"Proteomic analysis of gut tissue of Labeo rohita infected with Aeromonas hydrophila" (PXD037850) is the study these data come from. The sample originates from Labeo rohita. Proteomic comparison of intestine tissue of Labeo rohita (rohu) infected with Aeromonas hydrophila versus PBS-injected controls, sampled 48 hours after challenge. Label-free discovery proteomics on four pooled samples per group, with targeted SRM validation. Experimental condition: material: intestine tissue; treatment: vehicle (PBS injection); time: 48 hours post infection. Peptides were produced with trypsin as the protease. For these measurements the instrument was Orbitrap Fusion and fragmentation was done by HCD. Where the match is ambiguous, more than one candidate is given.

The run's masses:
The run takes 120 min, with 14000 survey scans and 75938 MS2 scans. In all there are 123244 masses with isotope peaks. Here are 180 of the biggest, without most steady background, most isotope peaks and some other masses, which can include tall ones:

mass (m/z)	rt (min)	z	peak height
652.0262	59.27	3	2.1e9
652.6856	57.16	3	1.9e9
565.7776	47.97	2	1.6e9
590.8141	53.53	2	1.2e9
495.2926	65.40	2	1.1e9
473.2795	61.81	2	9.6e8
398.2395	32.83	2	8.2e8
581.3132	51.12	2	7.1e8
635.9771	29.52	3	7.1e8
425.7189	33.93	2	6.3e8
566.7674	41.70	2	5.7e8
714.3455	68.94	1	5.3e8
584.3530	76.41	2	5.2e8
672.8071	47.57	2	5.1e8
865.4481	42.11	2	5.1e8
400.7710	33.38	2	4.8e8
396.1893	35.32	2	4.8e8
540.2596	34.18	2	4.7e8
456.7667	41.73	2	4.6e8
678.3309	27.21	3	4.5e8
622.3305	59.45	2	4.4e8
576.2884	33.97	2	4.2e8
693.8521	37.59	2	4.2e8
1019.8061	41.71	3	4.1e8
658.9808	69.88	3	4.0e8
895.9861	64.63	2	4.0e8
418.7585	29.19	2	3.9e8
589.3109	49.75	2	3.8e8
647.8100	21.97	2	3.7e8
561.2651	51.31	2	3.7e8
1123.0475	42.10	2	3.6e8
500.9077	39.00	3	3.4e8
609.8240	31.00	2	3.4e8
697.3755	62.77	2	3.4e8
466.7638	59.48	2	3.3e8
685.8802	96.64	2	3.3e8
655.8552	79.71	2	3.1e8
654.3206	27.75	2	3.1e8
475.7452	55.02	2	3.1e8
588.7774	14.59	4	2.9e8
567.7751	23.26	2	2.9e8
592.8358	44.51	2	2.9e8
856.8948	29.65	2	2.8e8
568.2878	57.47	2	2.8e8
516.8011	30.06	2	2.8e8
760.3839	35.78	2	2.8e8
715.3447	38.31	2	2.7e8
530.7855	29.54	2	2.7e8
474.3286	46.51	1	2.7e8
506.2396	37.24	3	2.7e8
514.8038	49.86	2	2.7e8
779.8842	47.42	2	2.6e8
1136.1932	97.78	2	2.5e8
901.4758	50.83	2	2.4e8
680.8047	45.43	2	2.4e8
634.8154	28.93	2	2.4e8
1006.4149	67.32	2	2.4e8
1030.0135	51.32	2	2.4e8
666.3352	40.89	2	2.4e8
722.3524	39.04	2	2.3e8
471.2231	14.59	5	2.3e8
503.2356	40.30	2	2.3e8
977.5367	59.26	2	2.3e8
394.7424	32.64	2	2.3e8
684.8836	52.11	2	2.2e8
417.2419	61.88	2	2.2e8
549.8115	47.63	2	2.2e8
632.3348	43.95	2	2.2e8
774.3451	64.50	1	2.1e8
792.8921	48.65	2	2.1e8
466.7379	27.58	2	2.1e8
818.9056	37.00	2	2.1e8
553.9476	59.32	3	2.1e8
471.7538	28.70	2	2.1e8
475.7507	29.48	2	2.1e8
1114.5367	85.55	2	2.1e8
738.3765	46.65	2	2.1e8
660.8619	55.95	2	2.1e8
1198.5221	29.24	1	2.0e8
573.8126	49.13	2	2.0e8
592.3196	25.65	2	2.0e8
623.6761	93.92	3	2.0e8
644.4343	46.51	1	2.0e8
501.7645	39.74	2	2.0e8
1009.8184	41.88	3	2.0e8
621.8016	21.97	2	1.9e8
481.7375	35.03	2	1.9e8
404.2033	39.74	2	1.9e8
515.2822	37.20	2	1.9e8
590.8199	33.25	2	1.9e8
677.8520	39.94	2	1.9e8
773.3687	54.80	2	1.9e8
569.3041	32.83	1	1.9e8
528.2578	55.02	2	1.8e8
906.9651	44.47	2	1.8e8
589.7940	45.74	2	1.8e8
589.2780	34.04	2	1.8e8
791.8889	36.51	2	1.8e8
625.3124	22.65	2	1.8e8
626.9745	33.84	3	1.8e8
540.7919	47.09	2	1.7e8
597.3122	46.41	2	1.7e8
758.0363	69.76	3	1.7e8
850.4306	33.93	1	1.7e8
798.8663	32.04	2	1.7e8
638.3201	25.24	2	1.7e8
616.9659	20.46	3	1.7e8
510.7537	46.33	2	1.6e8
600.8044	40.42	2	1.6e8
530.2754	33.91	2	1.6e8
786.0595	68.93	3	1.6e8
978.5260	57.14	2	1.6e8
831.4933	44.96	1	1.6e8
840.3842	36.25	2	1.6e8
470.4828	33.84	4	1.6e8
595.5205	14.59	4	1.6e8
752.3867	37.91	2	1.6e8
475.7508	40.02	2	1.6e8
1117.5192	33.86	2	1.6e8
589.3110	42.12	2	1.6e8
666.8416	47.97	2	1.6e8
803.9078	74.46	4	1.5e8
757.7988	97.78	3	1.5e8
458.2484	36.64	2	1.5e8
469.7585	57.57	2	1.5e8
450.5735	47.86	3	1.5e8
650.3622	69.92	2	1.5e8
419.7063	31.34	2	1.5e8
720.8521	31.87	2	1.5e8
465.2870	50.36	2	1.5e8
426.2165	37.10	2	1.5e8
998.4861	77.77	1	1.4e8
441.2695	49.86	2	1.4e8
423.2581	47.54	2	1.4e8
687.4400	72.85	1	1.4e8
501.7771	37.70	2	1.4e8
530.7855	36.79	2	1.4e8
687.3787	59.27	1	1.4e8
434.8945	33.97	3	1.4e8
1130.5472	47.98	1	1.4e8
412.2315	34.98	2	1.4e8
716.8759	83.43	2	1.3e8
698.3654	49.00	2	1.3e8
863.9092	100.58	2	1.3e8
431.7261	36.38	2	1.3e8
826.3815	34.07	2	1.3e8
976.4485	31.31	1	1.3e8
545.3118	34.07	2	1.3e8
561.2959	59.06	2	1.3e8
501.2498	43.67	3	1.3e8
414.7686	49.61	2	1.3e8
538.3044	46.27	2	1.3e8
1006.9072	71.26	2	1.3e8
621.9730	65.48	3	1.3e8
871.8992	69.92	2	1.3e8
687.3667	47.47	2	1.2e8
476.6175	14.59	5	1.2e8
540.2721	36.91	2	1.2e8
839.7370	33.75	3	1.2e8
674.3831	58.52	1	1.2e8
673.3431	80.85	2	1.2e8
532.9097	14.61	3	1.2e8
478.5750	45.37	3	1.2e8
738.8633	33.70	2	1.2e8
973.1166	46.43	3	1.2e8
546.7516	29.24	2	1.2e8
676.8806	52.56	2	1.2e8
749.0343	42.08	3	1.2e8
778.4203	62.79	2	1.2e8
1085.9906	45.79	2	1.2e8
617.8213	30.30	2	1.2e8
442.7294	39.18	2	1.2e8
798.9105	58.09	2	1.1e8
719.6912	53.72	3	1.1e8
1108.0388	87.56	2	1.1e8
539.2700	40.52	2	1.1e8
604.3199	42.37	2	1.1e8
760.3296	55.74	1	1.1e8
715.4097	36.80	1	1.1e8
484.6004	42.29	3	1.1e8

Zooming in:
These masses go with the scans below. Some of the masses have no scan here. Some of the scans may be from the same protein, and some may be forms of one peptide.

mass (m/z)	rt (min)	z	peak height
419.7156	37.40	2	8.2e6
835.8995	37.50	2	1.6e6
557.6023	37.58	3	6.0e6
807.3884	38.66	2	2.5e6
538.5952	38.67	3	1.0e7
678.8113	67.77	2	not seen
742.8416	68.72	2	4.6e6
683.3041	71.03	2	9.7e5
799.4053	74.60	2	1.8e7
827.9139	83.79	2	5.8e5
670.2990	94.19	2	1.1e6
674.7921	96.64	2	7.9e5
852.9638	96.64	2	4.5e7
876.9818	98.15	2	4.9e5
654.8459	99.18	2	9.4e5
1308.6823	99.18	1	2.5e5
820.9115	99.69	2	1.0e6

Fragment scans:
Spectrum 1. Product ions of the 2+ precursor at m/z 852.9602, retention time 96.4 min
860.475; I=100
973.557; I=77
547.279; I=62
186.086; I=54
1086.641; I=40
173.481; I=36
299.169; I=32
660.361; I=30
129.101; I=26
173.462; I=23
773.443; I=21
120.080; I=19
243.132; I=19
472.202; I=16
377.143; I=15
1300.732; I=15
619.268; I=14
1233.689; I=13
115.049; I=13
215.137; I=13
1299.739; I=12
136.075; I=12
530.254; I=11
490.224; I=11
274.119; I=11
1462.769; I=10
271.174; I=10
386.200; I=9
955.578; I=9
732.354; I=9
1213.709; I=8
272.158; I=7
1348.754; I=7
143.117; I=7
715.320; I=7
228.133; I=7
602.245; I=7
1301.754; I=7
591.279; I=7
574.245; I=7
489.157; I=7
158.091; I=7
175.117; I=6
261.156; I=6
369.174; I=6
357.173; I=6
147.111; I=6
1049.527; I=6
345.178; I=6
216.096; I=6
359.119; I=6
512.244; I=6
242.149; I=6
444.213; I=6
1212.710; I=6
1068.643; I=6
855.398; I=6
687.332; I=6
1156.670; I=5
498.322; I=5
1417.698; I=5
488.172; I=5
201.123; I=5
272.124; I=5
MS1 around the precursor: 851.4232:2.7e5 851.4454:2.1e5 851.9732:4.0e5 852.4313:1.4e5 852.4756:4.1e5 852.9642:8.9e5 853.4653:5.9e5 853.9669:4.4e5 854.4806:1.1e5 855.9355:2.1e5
Hits:
- LENDFLISLLPSSTR (confidence 99%)
Protein: a variant or close relative of C-type mannose receptor 2 (H4Q32_007697, A0ABQ8MGW1)
Ion assignments: 175.117 -> y1, 547.279 -> y5, 660.361 -> y6, 773.443 -> y7, 860.475 -> y8, 973.557 -> y9, 1086.641 -> y10, 1462.769 -> y13, 243.132 -> b2, 357.173 -> b3, 472.202 -> b4, 619.268 -> b5, 732.354 -> b6, 158.091 -> y1-NH3, 530.254 -> y5-NH3, 602.245 -> b5-NH3, 715.320 -> b6-NH3, 215.137 -> a2, 201.123 -> IS internal, 261.156 -> FL internal, 272.124 -> PSS internal, 359.119 -> END internal, 377.143 -> NDF internal, 490.224 -> NDFL internal, 120.080 -> imm(F)

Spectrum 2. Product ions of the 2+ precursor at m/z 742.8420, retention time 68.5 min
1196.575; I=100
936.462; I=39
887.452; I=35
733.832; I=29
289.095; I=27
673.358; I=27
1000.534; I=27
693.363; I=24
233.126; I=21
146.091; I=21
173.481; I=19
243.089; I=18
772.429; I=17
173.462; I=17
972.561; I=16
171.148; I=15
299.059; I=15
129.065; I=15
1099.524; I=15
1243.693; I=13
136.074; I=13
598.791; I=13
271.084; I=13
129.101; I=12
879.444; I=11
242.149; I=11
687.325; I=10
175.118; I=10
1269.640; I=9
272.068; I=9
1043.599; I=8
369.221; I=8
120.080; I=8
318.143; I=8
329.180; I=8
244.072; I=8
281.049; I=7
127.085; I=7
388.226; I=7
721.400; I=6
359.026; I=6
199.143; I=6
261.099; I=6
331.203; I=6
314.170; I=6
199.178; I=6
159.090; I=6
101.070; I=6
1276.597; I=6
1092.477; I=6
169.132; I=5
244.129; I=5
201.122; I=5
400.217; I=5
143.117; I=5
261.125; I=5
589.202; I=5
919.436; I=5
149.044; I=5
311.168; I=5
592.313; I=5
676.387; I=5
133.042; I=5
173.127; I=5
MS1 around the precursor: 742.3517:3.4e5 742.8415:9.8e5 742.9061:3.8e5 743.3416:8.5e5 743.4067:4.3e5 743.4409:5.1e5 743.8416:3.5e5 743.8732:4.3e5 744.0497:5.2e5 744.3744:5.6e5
Hits:
- QC(cam)PYGWTNFGVR (confidence 99%)
Protein: C-type mannose receptor 2 (H4Q32_007697, A0ABQ8MGW1)
Ion assignments: 175.118 -> y1, 331.203 -> y3, 592.313 -> y5, 693.363 -> y6, 879.444 -> y7, 936.462 -> y8, 1099.524 -> y9, 1196.575 -> y10, 598.791 -> y10 2+, 289.095 -> b2, 919.436 -> y8-NH3, 271.084 -> b2-H2O, 272.068 -> b2-NH3, 589.202 -> b5-NH3, 101.070 -> a1, 261.099 -> a2, 733.832 -> p-H2O 2+, 318.143 -> PYG internal, 120.080 -> imm(F), 133.042 -> imm(C(cam)), 136.074 -> imm(Y), 159.090 -> imm(W)

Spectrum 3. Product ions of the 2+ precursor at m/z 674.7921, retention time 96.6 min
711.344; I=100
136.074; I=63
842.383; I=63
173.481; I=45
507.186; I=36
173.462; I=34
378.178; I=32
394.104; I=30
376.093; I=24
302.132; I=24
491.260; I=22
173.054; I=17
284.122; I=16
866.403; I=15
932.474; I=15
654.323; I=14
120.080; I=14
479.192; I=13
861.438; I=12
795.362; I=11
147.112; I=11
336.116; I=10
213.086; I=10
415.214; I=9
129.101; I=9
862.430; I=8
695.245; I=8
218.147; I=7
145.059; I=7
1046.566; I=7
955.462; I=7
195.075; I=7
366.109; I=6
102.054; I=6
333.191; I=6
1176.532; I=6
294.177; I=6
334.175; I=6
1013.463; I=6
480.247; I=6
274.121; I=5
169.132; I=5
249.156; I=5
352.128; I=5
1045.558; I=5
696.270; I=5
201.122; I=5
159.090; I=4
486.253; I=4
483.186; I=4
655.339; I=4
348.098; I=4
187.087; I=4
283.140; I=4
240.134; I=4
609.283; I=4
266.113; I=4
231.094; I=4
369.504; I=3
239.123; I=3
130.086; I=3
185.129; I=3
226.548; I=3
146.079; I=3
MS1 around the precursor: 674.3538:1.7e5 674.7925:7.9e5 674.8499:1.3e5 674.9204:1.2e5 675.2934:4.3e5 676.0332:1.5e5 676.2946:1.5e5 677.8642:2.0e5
Hits:
- C(pyrocam)SYLMGYLC(cam)AK (confidence 70%)
Protein: a variant or close relative of C-type mannose receptor 2 (H4Q32_007697, A0ABQ8MGW1), if the peptide is right
Ion assignments: 147.112 -> y1, 218.147 -> y2, 378.178 -> y3, 491.260 -> y4, 654.323 -> y5, 711.344 -> y6, 842.383 -> y7, 955.462 -> y8, 394.104 -> b3, 507.186 -> b4, 695.245 -> b6, 129.101 -> y1-H2O, 130.086 -> y1-NH3, 201.122 -> y2-NH3, 376.093 -> b3-H2O, 366.109 -> a3, 479.192 -> a4, 274.121 -> LC(cam) internal, 334.175 -> GYL internal, 352.128 -> MGY internal, 136.074 -> imm(Y)

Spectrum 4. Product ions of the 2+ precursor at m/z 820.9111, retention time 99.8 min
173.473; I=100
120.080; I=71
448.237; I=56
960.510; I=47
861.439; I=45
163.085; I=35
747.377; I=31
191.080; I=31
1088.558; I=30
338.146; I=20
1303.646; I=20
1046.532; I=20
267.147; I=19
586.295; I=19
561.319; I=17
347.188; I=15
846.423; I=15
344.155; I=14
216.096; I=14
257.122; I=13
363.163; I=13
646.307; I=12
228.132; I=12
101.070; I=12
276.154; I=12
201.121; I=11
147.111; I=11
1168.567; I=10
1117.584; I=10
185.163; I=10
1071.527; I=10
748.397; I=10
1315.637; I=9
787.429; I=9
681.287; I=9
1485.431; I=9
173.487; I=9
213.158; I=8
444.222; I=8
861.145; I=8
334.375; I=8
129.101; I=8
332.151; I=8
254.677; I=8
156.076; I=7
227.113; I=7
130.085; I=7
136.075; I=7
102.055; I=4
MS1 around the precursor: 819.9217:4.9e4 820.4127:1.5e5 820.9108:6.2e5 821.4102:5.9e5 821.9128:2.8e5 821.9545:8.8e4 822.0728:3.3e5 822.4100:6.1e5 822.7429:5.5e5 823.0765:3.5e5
Hits:
- (carb)-FFSQQVNWITAEK (confidence 85%)
Protein: C-type mannose receptor 2 (H4Q32_007697, A0ABQ8MGW1)
Ion assignments: 147.111 -> y1, 276.154 -> y2, 347.188 -> y3, 448.237 -> y4, 561.319 -> y5, 861.439 -> y7, 960.510 -> y8, 1088.558 -> y9, 1303.646 -> y11, 191.080 -> b1, 338.146 -> b2, 681.287 -> b5, 129.101 -> y1-H2O, 130.085 -> y1-NH3, 1071.527 -> y9-NH3, 163.085 -> a1, 216.096 -> SQ internal, 228.132 -> QV internal, 257.122 -> QQ internal, 344.155 -> SQQ internal, 363.163 -> FSQ internal, 101.070 -> imm(Q), 102.055 -> imm(E), 120.080 -> imm(F)

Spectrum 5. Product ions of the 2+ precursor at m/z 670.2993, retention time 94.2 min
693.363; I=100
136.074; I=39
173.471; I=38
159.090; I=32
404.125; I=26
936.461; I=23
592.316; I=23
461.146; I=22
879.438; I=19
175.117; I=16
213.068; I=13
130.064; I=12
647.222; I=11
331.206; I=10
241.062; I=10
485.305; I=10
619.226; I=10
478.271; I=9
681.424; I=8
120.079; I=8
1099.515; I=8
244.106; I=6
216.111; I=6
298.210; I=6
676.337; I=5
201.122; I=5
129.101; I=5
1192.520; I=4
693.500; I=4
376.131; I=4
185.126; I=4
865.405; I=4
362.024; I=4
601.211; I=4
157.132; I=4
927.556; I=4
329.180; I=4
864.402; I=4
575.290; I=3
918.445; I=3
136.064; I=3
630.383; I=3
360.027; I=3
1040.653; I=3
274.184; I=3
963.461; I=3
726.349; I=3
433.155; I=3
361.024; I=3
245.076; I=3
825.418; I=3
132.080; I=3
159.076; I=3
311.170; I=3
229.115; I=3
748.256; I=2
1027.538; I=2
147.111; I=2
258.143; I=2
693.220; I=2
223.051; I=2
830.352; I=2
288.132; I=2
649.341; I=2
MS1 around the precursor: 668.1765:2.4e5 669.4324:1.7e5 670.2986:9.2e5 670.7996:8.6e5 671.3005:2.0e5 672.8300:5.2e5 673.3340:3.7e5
Against scan 2, the neutral mass is about 145.09 Da lighter. The peaks in common include scan 2's y1, y3, y5, y6, y7, y8 and y9.
Hits:
- C(pyrocam)PYGWTNFGVR (confidence 75%)
Protein: C-type mannose receptor 2 (H4Q32_007697, A0ABQ8MGW1), if the peptide is right
Ion assignments: 175.117 -> y1, 274.184 -> y2, 331.206 -> y3, 478.271 -> y4, 592.316 -> y5, 693.363 -> y6, 879.438 -> y7, 936.461 -> y8, 1099.515 -> y9, 241.062 -> b2, 404.125 -> b3, 461.146 -> b4, 647.222 -> b5, 575.290 -> y5-NH3, 676.337 -> y6-NH3, 918.445 -> y8-H2O, 223.051 -> b2-H2O, 213.068 -> a2, 376.131 -> a3, 619.226 -> a5, 216.111 -> GW-CO internal, 244.106 -> GW internal, 288.132 -> WT internal, 120.079 -> imm(F), 136.074 -> imm(Y), 159.090 -> imm(W)

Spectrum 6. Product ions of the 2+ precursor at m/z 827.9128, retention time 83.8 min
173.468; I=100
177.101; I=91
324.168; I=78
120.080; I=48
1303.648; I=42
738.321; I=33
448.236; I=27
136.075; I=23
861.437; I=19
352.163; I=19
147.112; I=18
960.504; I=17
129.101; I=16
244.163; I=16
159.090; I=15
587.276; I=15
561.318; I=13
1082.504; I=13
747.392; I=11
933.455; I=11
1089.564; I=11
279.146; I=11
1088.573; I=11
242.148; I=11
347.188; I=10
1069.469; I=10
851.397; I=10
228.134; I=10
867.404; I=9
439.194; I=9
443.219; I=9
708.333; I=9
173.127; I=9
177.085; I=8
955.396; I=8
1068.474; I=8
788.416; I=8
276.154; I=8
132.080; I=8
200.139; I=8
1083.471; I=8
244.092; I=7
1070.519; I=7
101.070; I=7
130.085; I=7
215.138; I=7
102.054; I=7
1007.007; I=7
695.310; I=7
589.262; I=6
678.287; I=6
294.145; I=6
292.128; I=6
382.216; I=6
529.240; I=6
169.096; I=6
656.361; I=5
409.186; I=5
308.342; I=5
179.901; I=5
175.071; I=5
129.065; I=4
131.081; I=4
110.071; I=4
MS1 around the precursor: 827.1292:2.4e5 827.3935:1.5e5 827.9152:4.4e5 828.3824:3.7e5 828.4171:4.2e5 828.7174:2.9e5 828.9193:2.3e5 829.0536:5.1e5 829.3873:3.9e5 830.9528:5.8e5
Relative to scan 4, the neutral mass is about 14.00 Da heavier. Recurring here: scan 4's y2, y3, y4, y5, y7, y8, y9 and y11.
Hits:
- (cam)-FFSQQVNWITAEK (confidence 60%)
Protein: C-type mannose receptor 2 (H4Q32_007697, A0ABQ8MGW1), if the peptide is right
Ion assignments: 147.112 -> y1, 276.154 -> y2, 347.188 -> y3, 448.236 -> y4, 561.318 -> y5, 747.392 -> y6, 861.437 -> y7, 960.504 -> y8, 1088.573 -> y9, 1303.648 -> y11, 352.163 -> b2, 439.194 -> b3, 695.310 -> b5, 129.101 -> y1-H2O, 130.085 -> y1-NH3, 678.287 -> b5-NH3, 177.101 -> a1, 324.168 -> a2, 200.139 -> QV-CO internal, 215.138 -> IT internal, 228.134 -> QV internal, 443.219 -> SQQV internal, 101.070 -> imm(Q), 102.054 -> imm(E), 120.080 -> imm(F), 159.090 -> imm(W)

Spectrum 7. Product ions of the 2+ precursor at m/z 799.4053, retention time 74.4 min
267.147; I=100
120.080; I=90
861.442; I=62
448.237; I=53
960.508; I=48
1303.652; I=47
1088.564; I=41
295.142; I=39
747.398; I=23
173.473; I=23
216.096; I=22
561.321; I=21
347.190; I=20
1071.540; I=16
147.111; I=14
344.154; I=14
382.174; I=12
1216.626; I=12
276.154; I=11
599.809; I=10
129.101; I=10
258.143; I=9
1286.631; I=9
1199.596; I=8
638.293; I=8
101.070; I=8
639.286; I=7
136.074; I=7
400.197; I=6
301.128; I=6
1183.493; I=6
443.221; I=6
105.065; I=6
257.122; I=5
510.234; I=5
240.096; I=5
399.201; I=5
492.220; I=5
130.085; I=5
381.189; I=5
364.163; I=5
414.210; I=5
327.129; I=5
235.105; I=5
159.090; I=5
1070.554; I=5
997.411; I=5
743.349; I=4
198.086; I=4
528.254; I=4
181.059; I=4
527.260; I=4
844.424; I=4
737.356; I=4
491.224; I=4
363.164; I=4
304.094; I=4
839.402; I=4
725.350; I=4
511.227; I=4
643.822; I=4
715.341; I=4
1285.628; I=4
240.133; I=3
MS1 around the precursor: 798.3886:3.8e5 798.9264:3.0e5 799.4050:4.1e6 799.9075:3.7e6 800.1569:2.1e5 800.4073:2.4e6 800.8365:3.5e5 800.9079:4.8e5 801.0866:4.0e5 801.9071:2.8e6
Relative to scan 4, this peptide measures about 43.01 Da lighter. Shared peaks include scan 4's y2, y3, y4, y5, y7, y8, y9 and y11. Moved by the same mass: that scan's b2 to 295.142.
Hits:
- FFSQQVNWITAEK (confidence 99%)
Protein: C-type mannose receptor 2 (H4Q32_007697, A0ABQ8MGW1)
Ion assignments: 147.111 -> y1, 276.154 -> y2, 347.190 -> y3, 448.237 -> y4, 561.321 -> y5, 747.398 -> y6, 861.442 -> y7, 960.508 -> y8, 1088.564 -> y9, 1216.626 -> y10, 1303.652 -> y11, 295.142 -> b2, 382.174 -> b3, 510.234 -> b4, 638.293 -> b5, 737.356 -> b6, 129.101 -> y1-H2O, 130.085 -> y1-NH3, 258.143 -> y2-H2O, 1070.554 -> y9-H2O, 1071.540 -> y9-NH3, 1199.596 -> y10-NH3, 599.809 -> y10-H2O 2+, 1286.631 -> y11-NH3, 643.822 -> y11-NH3 2+, 364.163 -> b3-H2O, 492.220 -> b4-H2O, 267.147 -> a2, 198.086 -> SQ-H2O internal, 216.096 -> SQ internal, 235.105 -> FS internal, 257.122 -> QQ internal, 301.128 -> NW internal, 344.154 -> SQQ internal, 363.164 -> FSQ internal, 400.197 -> VNW internal, 414.210 -> NWI internal, 443.221 -> SQQV internal, 491.224 -> FSQQ internal, 528.254 -> QVNW internal, 101.070 -> imm(Q), 120.080 -> imm(F), 159.090 -> imm(W)

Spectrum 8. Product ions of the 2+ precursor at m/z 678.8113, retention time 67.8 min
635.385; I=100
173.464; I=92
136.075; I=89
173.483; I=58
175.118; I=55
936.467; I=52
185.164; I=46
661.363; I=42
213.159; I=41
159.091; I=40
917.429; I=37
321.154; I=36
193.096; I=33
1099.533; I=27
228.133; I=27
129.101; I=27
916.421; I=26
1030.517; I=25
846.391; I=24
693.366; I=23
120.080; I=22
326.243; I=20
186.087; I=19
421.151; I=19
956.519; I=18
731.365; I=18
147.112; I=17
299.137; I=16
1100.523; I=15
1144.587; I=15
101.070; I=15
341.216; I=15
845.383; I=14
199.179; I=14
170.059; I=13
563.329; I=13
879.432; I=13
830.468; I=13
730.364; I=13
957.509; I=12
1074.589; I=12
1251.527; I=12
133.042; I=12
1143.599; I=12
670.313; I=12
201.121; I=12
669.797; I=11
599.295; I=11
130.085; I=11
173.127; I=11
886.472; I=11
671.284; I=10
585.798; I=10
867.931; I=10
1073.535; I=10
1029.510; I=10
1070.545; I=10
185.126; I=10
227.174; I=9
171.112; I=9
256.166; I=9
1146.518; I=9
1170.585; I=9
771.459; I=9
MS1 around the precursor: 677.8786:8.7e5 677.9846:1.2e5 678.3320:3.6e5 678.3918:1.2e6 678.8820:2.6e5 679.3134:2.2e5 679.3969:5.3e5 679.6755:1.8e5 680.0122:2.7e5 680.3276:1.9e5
Compared with scan 2, the neutral mass is about 128.06 Da lighter. The peaks in common include scan 2's y1, y6, y7, y8 and y9.
Hits:
- C(cam)PYGWTNFGVR (confidence 98%)
Protein: C-type mannose receptor 2 (H4Q32_007697, A0ABQ8MGW1)
Ion assignments: 175.118 -> y1, 693.366 -> y6, 879.432 -> y7, 936.467 -> y8, 1099.533 -> y9, 421.151 -> b3, 133.042 -> a1, 669.797 -> p-H2O 2+, 120.080 -> imm(F), 136.075 -> imm(Y), 159.091 -> imm(W)

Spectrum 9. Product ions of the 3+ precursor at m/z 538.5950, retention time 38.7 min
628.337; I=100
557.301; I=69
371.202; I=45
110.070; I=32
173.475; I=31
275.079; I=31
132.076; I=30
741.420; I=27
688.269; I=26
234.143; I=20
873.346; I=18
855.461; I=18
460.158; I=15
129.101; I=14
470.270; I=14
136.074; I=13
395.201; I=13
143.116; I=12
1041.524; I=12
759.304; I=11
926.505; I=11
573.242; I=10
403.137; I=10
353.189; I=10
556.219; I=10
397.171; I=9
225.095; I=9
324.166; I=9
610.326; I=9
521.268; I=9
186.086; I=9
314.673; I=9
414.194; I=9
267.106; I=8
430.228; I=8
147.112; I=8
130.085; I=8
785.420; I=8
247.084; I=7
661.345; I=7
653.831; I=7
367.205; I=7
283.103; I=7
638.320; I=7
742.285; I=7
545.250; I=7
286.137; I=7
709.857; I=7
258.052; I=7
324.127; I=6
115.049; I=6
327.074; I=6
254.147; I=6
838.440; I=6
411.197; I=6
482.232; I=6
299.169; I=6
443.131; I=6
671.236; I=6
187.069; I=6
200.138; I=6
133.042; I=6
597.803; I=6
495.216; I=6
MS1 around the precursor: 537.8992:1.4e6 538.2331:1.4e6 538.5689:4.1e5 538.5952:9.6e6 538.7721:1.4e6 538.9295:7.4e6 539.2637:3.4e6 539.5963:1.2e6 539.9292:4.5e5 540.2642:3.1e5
Hits:
- NC(cam)QGLDANLASVHSK (confidence 99%)
Protein: C-type mannose receptor 2 (H4Q32_007697, A0ABQ8MGW1)
Ion assignments: 147.112 -> y1, 234.143 -> y2, 371.202 -> y3, 470.270 -> y4, 557.301 -> y5, 628.337 -> y6, 314.673 -> y6 2+, 741.420 -> y7, 855.461 -> y8, 926.505 -> y9, 1041.524 -> y10, 521.268 -> y10 2+, 275.079 -> b2, 403.137 -> b3, 460.158 -> b4, 573.242 -> b5, 688.269 -> b6, 759.304 -> b7, 873.346 -> b8, 129.101 -> y1-H2O, 130.085 -> y1-NH3, 353.189 -> y3-H2O, 610.326 -> y6-H2O, 838.440 -> y8-NH3, 597.803 -> y12-NH3 2+, 661.345 -> y13-H2O 2+, 258.052 -> b2-NH3, 443.131 -> b4-NH3, 556.219 -> b5-NH3, 671.236 -> b6-NH3, 247.084 -> a2, 545.250 -> a5, 186.086 -> QG internal, 187.069 -> DA internal, 225.095 -> HS internal, 286.137 -> GLD internal, 299.169 -> QGL internal, 324.166 -> SVH internal, 395.201 -> ASVH internal, 411.197 -> SVHS internal, 414.194 -> QGLD internal, 110.070 -> imm(H), 133.042 -> imm(C(cam))

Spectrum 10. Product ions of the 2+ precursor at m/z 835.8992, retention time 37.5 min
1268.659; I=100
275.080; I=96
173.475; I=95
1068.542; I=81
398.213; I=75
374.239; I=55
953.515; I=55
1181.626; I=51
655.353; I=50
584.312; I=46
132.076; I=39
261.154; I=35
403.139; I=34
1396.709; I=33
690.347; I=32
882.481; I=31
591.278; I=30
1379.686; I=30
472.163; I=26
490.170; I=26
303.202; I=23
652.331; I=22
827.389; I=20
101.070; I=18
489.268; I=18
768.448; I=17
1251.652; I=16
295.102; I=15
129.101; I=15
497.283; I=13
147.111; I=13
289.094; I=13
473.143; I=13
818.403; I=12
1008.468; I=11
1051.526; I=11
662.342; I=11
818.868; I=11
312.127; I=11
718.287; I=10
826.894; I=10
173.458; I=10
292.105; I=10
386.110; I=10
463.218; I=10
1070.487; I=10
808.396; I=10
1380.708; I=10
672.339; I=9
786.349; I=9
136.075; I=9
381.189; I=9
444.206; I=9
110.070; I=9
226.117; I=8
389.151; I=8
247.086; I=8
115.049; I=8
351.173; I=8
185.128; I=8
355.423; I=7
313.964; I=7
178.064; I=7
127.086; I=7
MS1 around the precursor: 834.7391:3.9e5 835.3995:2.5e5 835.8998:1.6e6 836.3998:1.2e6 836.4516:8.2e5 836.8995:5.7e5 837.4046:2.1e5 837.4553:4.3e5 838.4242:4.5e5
Hits:
- NC(cam)QSLDANLASVHNK (confidence 99%)
Protein: C-type mannose receptor 2 (H4Q32_007697, A0ABQ8MGW1)
Ion assignments: 147.111 -> y1, 261.154 -> y2, 398.213 -> y3, 497.283 -> y4, 584.312 -> y5, 655.353 -> y6, 768.448 -> y7, 882.481 -> y8, 953.515 -> y9, 1068.542 -> y10, 1181.626 -> y11, 1268.659 -> y12, 1396.709 -> y13, 275.080 -> b2, 403.139 -> b3, 490.170 -> b4, 718.287 -> b6, 129.101 -> y1-H2O, 381.189 -> y3-NH3, 1051.526 -> y10-NH3, 1251.652 -> y12-NH3, 1379.686 -> y13-NH3, 690.347 -> y13-NH3 2+, 386.110 -> b3-NH3, 472.163 -> b4-H2O, 473.143 -> b4-NH3, 247.086 -> a2, 826.894 -> p-H2O 2+, 827.389 -> p-NH3 2+, 185.128 -> LA internal, 289.094 -> C(cam)Q internal, 444.206 -> QSLD internal, 101.070 -> imm(Q), 110.070 -> imm(H)

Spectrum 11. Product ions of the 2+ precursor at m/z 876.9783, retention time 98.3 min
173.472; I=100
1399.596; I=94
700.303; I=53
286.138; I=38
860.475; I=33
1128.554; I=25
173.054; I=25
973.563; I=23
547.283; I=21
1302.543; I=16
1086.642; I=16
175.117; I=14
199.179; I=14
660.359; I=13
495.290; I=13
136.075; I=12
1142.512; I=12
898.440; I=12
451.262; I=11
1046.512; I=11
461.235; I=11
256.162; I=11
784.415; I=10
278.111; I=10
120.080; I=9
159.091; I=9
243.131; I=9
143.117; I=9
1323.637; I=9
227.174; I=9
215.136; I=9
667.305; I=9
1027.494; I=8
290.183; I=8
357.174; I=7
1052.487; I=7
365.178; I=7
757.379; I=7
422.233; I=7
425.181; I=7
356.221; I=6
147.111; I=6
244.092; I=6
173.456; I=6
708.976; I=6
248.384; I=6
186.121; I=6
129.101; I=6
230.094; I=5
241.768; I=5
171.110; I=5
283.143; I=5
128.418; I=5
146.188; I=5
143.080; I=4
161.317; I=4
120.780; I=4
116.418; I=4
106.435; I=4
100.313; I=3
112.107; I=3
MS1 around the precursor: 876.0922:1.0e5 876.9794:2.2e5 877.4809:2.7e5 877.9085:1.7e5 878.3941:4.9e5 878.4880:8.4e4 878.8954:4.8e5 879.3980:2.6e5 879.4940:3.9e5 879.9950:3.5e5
Hits:
- LEYNFLISLLPSSTR (confidence 99%)
Protein: C-type mannose receptor 2 (H4Q32_007697, A0ABQ8MGW1)
Ion assignments: 175.117 -> y1, 547.283 -> y5, 660.359 -> y6, 860.475 -> y8, 973.563 -> y9, 1086.642 -> y10, 243.131 -> b2, 667.305 -> b5, 422.233 -> y8-NH3 2+, 215.136 -> a2, 425.181 -> YNF internal, 120.080 -> imm(F), 136.075 -> imm(Y)

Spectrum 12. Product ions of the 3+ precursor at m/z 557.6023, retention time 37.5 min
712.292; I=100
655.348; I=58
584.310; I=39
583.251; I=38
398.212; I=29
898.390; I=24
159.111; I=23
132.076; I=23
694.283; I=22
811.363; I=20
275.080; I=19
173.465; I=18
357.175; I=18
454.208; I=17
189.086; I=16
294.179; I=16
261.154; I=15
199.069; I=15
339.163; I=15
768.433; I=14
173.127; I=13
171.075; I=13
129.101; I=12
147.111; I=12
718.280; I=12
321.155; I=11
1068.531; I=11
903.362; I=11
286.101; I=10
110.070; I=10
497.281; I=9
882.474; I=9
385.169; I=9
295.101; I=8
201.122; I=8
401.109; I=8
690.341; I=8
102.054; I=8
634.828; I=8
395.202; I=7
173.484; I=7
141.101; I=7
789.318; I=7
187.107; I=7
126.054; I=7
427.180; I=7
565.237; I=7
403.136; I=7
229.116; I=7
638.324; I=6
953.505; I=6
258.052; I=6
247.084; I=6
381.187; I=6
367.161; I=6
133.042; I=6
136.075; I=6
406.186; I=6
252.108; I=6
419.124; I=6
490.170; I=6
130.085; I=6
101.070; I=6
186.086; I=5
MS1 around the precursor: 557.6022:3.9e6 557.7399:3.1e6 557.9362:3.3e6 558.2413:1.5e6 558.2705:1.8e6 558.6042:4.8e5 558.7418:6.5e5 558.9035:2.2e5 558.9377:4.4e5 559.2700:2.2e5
Same neutral mass as scan 10, in a different charge state and at about the same time. The peaks in common include scan 10's y3, y4, y5, y6, y7, y8, y9 and y10.
Hits:
- NC(cam)QSLDANLASVHNK (confidence 99%)
Protein: C-type mannose receptor 2 (H4Q32_007697, A0ABQ8MGW1)
Ion assignments: 147.111 -> y1, 261.154 -> y2, 398.212 -> y3, 497.281 -> y4, 584.310 -> y5, 655.348 -> y6, 768.433 -> y7, 882.474 -> y8, 953.505 -> y9, 1068.531 -> y10, 634.828 -> y12 2+, 275.080 -> b2, 403.136 -> b3, 490.170 -> b4, 718.280 -> b6, 789.318 -> b7, 903.362 -> b8, 129.101 -> y1-H2O, 130.085 -> y1-NH3, 381.187 -> y3-NH3, 638.324 -> y6-NH3, 690.341 -> y13-NH3 2+, 258.052 -> b2-NH3, 247.084 -> a2, 395.202 -> ASVH internal, 101.070 -> imm(Q), 110.070 -> imm(H), 133.042 -> imm(C(cam))
Looks chimeric with: ESSVEEC(cam)FK, 2+, precursor 557.74. Ions: 294.179 -> y2, 454.208 -> y3, 583.251 -> y4, 712.292 -> y5, 811.363 -> y6, 898.390 -> y7

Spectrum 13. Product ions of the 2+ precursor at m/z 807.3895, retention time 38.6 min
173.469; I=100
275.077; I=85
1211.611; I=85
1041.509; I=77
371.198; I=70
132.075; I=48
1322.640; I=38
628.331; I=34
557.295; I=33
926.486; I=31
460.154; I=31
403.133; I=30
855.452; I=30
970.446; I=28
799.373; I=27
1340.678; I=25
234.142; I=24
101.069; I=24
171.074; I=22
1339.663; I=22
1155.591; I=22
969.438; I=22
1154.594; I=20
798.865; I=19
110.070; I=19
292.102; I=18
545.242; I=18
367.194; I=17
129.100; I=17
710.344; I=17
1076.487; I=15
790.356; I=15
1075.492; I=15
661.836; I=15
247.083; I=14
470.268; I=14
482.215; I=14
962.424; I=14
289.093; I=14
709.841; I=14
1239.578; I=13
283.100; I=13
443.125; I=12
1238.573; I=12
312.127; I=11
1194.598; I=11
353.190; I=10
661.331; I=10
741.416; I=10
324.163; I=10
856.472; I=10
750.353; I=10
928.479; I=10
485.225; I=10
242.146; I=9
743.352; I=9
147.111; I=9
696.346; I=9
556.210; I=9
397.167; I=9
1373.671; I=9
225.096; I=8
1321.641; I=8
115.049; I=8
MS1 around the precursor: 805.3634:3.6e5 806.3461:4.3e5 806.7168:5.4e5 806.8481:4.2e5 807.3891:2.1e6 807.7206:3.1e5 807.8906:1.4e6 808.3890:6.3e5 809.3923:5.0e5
Same neutral mass as scan 9, in a different charge state and at about the same time. The peaks in common include scan 9's y3, y4, y5, y6, y7, y8, y9 and y10.
Hits:
- NC(cam)QGLDANLASVHSK (confidence 99%)
Protein: C-type mannose receptor 2 (H4Q32_007697, A0ABQ8MGW1)
Ion assignments: 147.111 -> y1, 234.142 -> y2, 371.198 -> y3, 470.268 -> y4, 557.295 -> y5, 628.331 -> y6, 741.416 -> y7, 855.452 -> y8, 926.486 -> y9, 1041.509 -> y10, 1154.594 -> y11, 1211.611 -> y12, 750.353 -> y14 2+, 275.077 -> b2, 403.133 -> b3, 460.154 -> b4, 129.100 -> y1-H2O, 353.190 -> y3-H2O, 1194.598 -> y12-NH3, 1322.640 -> y13-NH3, 661.331 -> y13-H2O 2+, 443.125 -> b4-NH3, 556.210 -> b5-NH3, 247.083 -> a2, 798.865 -> p-NH3 2+, 324.163 -> SVH internal, 101.069 -> imm(Q), 110.070 -> imm(H), 661.836 -> y13-H2O 2+ isotope, 799.373 -> p-NH3 2+ isotope, 1155.591 -> y11 isotope

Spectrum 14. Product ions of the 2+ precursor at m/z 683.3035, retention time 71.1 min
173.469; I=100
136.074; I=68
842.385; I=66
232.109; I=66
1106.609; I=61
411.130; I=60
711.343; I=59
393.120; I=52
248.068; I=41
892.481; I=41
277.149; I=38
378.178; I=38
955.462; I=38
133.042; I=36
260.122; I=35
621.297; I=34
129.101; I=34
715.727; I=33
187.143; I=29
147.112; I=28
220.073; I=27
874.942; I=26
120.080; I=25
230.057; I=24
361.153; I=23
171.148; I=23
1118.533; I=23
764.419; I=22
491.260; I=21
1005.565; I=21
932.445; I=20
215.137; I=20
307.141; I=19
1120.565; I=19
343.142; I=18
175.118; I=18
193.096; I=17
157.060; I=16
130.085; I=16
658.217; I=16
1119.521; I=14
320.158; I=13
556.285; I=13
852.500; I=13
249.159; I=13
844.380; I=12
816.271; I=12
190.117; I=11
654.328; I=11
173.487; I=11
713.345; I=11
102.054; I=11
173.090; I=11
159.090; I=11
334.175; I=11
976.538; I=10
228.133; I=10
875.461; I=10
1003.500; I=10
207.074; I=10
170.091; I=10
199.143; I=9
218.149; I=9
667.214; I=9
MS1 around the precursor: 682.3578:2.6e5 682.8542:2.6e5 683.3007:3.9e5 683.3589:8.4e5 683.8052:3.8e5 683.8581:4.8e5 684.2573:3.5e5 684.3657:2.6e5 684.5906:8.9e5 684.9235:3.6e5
Hits:
- C(cam)SYLMGYLC(cam)AK (confidence 99%)
Protein: a variant or close relative of C-type mannose receptor 2 (H4Q32_007697, A0ABQ8MGW1)
Ion assignments: 147.112 -> y1, 218.149 -> y2, 378.178 -> y3, 491.260 -> y4, 654.328 -> y5, 711.343 -> y6, 842.385 -> y7, 955.462 -> y8, 1118.533 -> y9, 248.068 -> b2, 411.130 -> b3, 129.101 -> y1-H2O, 130.085 -> y1-NH3, 361.153 -> y3-NH3, 230.057 -> b2-H2O, 393.120 -> b3-H2O, 133.042 -> a1, 220.073 -> a2, 334.175 -> GYL internal, 136.074 -> imm(Y)

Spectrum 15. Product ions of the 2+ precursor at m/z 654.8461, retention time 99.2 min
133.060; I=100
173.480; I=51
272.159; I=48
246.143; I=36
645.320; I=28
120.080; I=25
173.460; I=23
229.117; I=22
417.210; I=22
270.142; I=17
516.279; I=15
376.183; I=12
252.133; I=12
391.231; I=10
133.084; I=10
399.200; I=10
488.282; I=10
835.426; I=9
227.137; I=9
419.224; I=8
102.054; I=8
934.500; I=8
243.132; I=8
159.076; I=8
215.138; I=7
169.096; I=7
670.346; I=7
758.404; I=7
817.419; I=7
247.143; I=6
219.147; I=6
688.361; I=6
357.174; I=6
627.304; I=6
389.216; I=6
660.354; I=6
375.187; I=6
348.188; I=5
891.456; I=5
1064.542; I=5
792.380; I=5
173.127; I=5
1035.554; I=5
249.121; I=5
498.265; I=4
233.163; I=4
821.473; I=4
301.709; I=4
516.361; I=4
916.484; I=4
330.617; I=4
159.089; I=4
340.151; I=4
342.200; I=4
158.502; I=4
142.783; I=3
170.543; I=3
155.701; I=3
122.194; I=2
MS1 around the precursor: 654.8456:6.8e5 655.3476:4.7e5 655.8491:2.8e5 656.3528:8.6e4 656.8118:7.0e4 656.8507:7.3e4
Hits:
- TGLFPATFVELN (confidence 99%)
Protein: Golgin subfamily B member 1-like protein (ROHU_037327, A0A498LSD8)
Ion assignments: 133.060 -> y1, 246.143 -> y2, 375.187 -> y3, 159.076 -> b2, 272.159 -> b3, 419.224 -> b4, 516.279 -> b5, 688.361 -> b7, 835.426 -> b8, 934.500 -> b9, 229.117 -> y2-NH3, 357.174 -> y3-H2O, 498.265 -> b5-H2O, 670.346 -> b7-H2O, 817.419 -> b8-H2O, 916.484 -> b9-H2O, 391.231 -> a4, 488.282 -> a5, 169.096 -> PA internal, 215.138 -> EL-CO internal, 219.147 -> FV-CO internal, 243.132 -> EL internal, 247.143 -> FV internal, 249.121 -> TF internal, 252.133 -> PAT-H2O internal, 270.142 -> PAT internal, 342.200 -> VEL internal, 348.188 -> TFV internal, 376.183 -> FVE internal, 417.210 -> FPAT internal, 645.320 -> PATFVE internal, 102.054 -> imm(E), 120.080 -> imm(F)

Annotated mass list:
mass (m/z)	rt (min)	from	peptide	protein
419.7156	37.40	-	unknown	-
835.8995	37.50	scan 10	NC(cam)QSLDANLASVHNK	C-type mannose receptor 2 (A0ABQ8MGW1)
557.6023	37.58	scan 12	NC(cam)QSLDANLASVHNK	C-type mannose receptor 2 (A0ABQ8MGW1)
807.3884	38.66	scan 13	NC(cam)QGLDANLASVHSK	C-type mannose receptor 2 (A0ABQ8MGW1)
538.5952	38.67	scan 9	NC(cam)QGLDANLASVHSK	C-type mannose receptor 2 (A0ABQ8MGW1)
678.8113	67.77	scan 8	C(cam)PYGWTNFGVR	C-type mannose receptor 2 (A0ABQ8MGW1)
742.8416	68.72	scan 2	QC(cam)PYGWTNFGVR	C-type mannose receptor 2 (A0ABQ8MGW1)
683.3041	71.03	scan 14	C(cam)SYLMGYLC(cam)AK	a variant or close relative of C-type mannose receptor 2 (A0ABQ8MGW1)
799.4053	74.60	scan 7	FFSQQVNWITAEK	C-type mannose receptor 2 (A0ABQ8MGW1)
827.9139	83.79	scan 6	(cam)-FFSQQVNWITAEK (uncertain)	C-type mannose receptor 2 (A0ABQ8MGW1), if the peptide is right
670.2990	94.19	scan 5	C(pyrocam)PYGWTNFGVR (uncertain)	C-type mannose receptor 2 (A0ABQ8MGW1), if the peptide is right
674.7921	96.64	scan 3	C(pyrocam)SYLMGYLC(cam)AK (uncertain)	a variant or close relative of C-type mannose receptor 2 (A0ABQ8MGW1), if the peptide is right
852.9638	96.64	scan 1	LENDFLISLLPSSTR	a variant or close relative of C-type mannose receptor 2 (A0ABQ8MGW1)
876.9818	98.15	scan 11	LEYNFLISLLPSSTR	C-type mannose receptor 2 (A0ABQ8MGW1)
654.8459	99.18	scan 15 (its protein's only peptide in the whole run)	TGLFPATFVELN	Golgin subfamily B member 1-like protein (A0A498LSD8) (rests on one peptide)
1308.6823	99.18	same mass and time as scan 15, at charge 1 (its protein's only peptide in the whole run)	TGLFPATFVELN	Golgin subfamily B member 1-like protein (A0A498LSD8) (rests on one peptide)
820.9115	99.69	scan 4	(carb)-FFSQQVNWITAEK	C-type mannose receptor 2 (A0ABQ8MGW1)

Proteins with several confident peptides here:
- Scans 1, 2, 4, 7, 8, 9, 10, 11, 12, 13 and 14: 8 peptides of C-type mannose receptor 2 (H4Q32_007697, A0ABQ8MGW1) or of its close relatives. Scans 3, 5 and 6 may belong here too.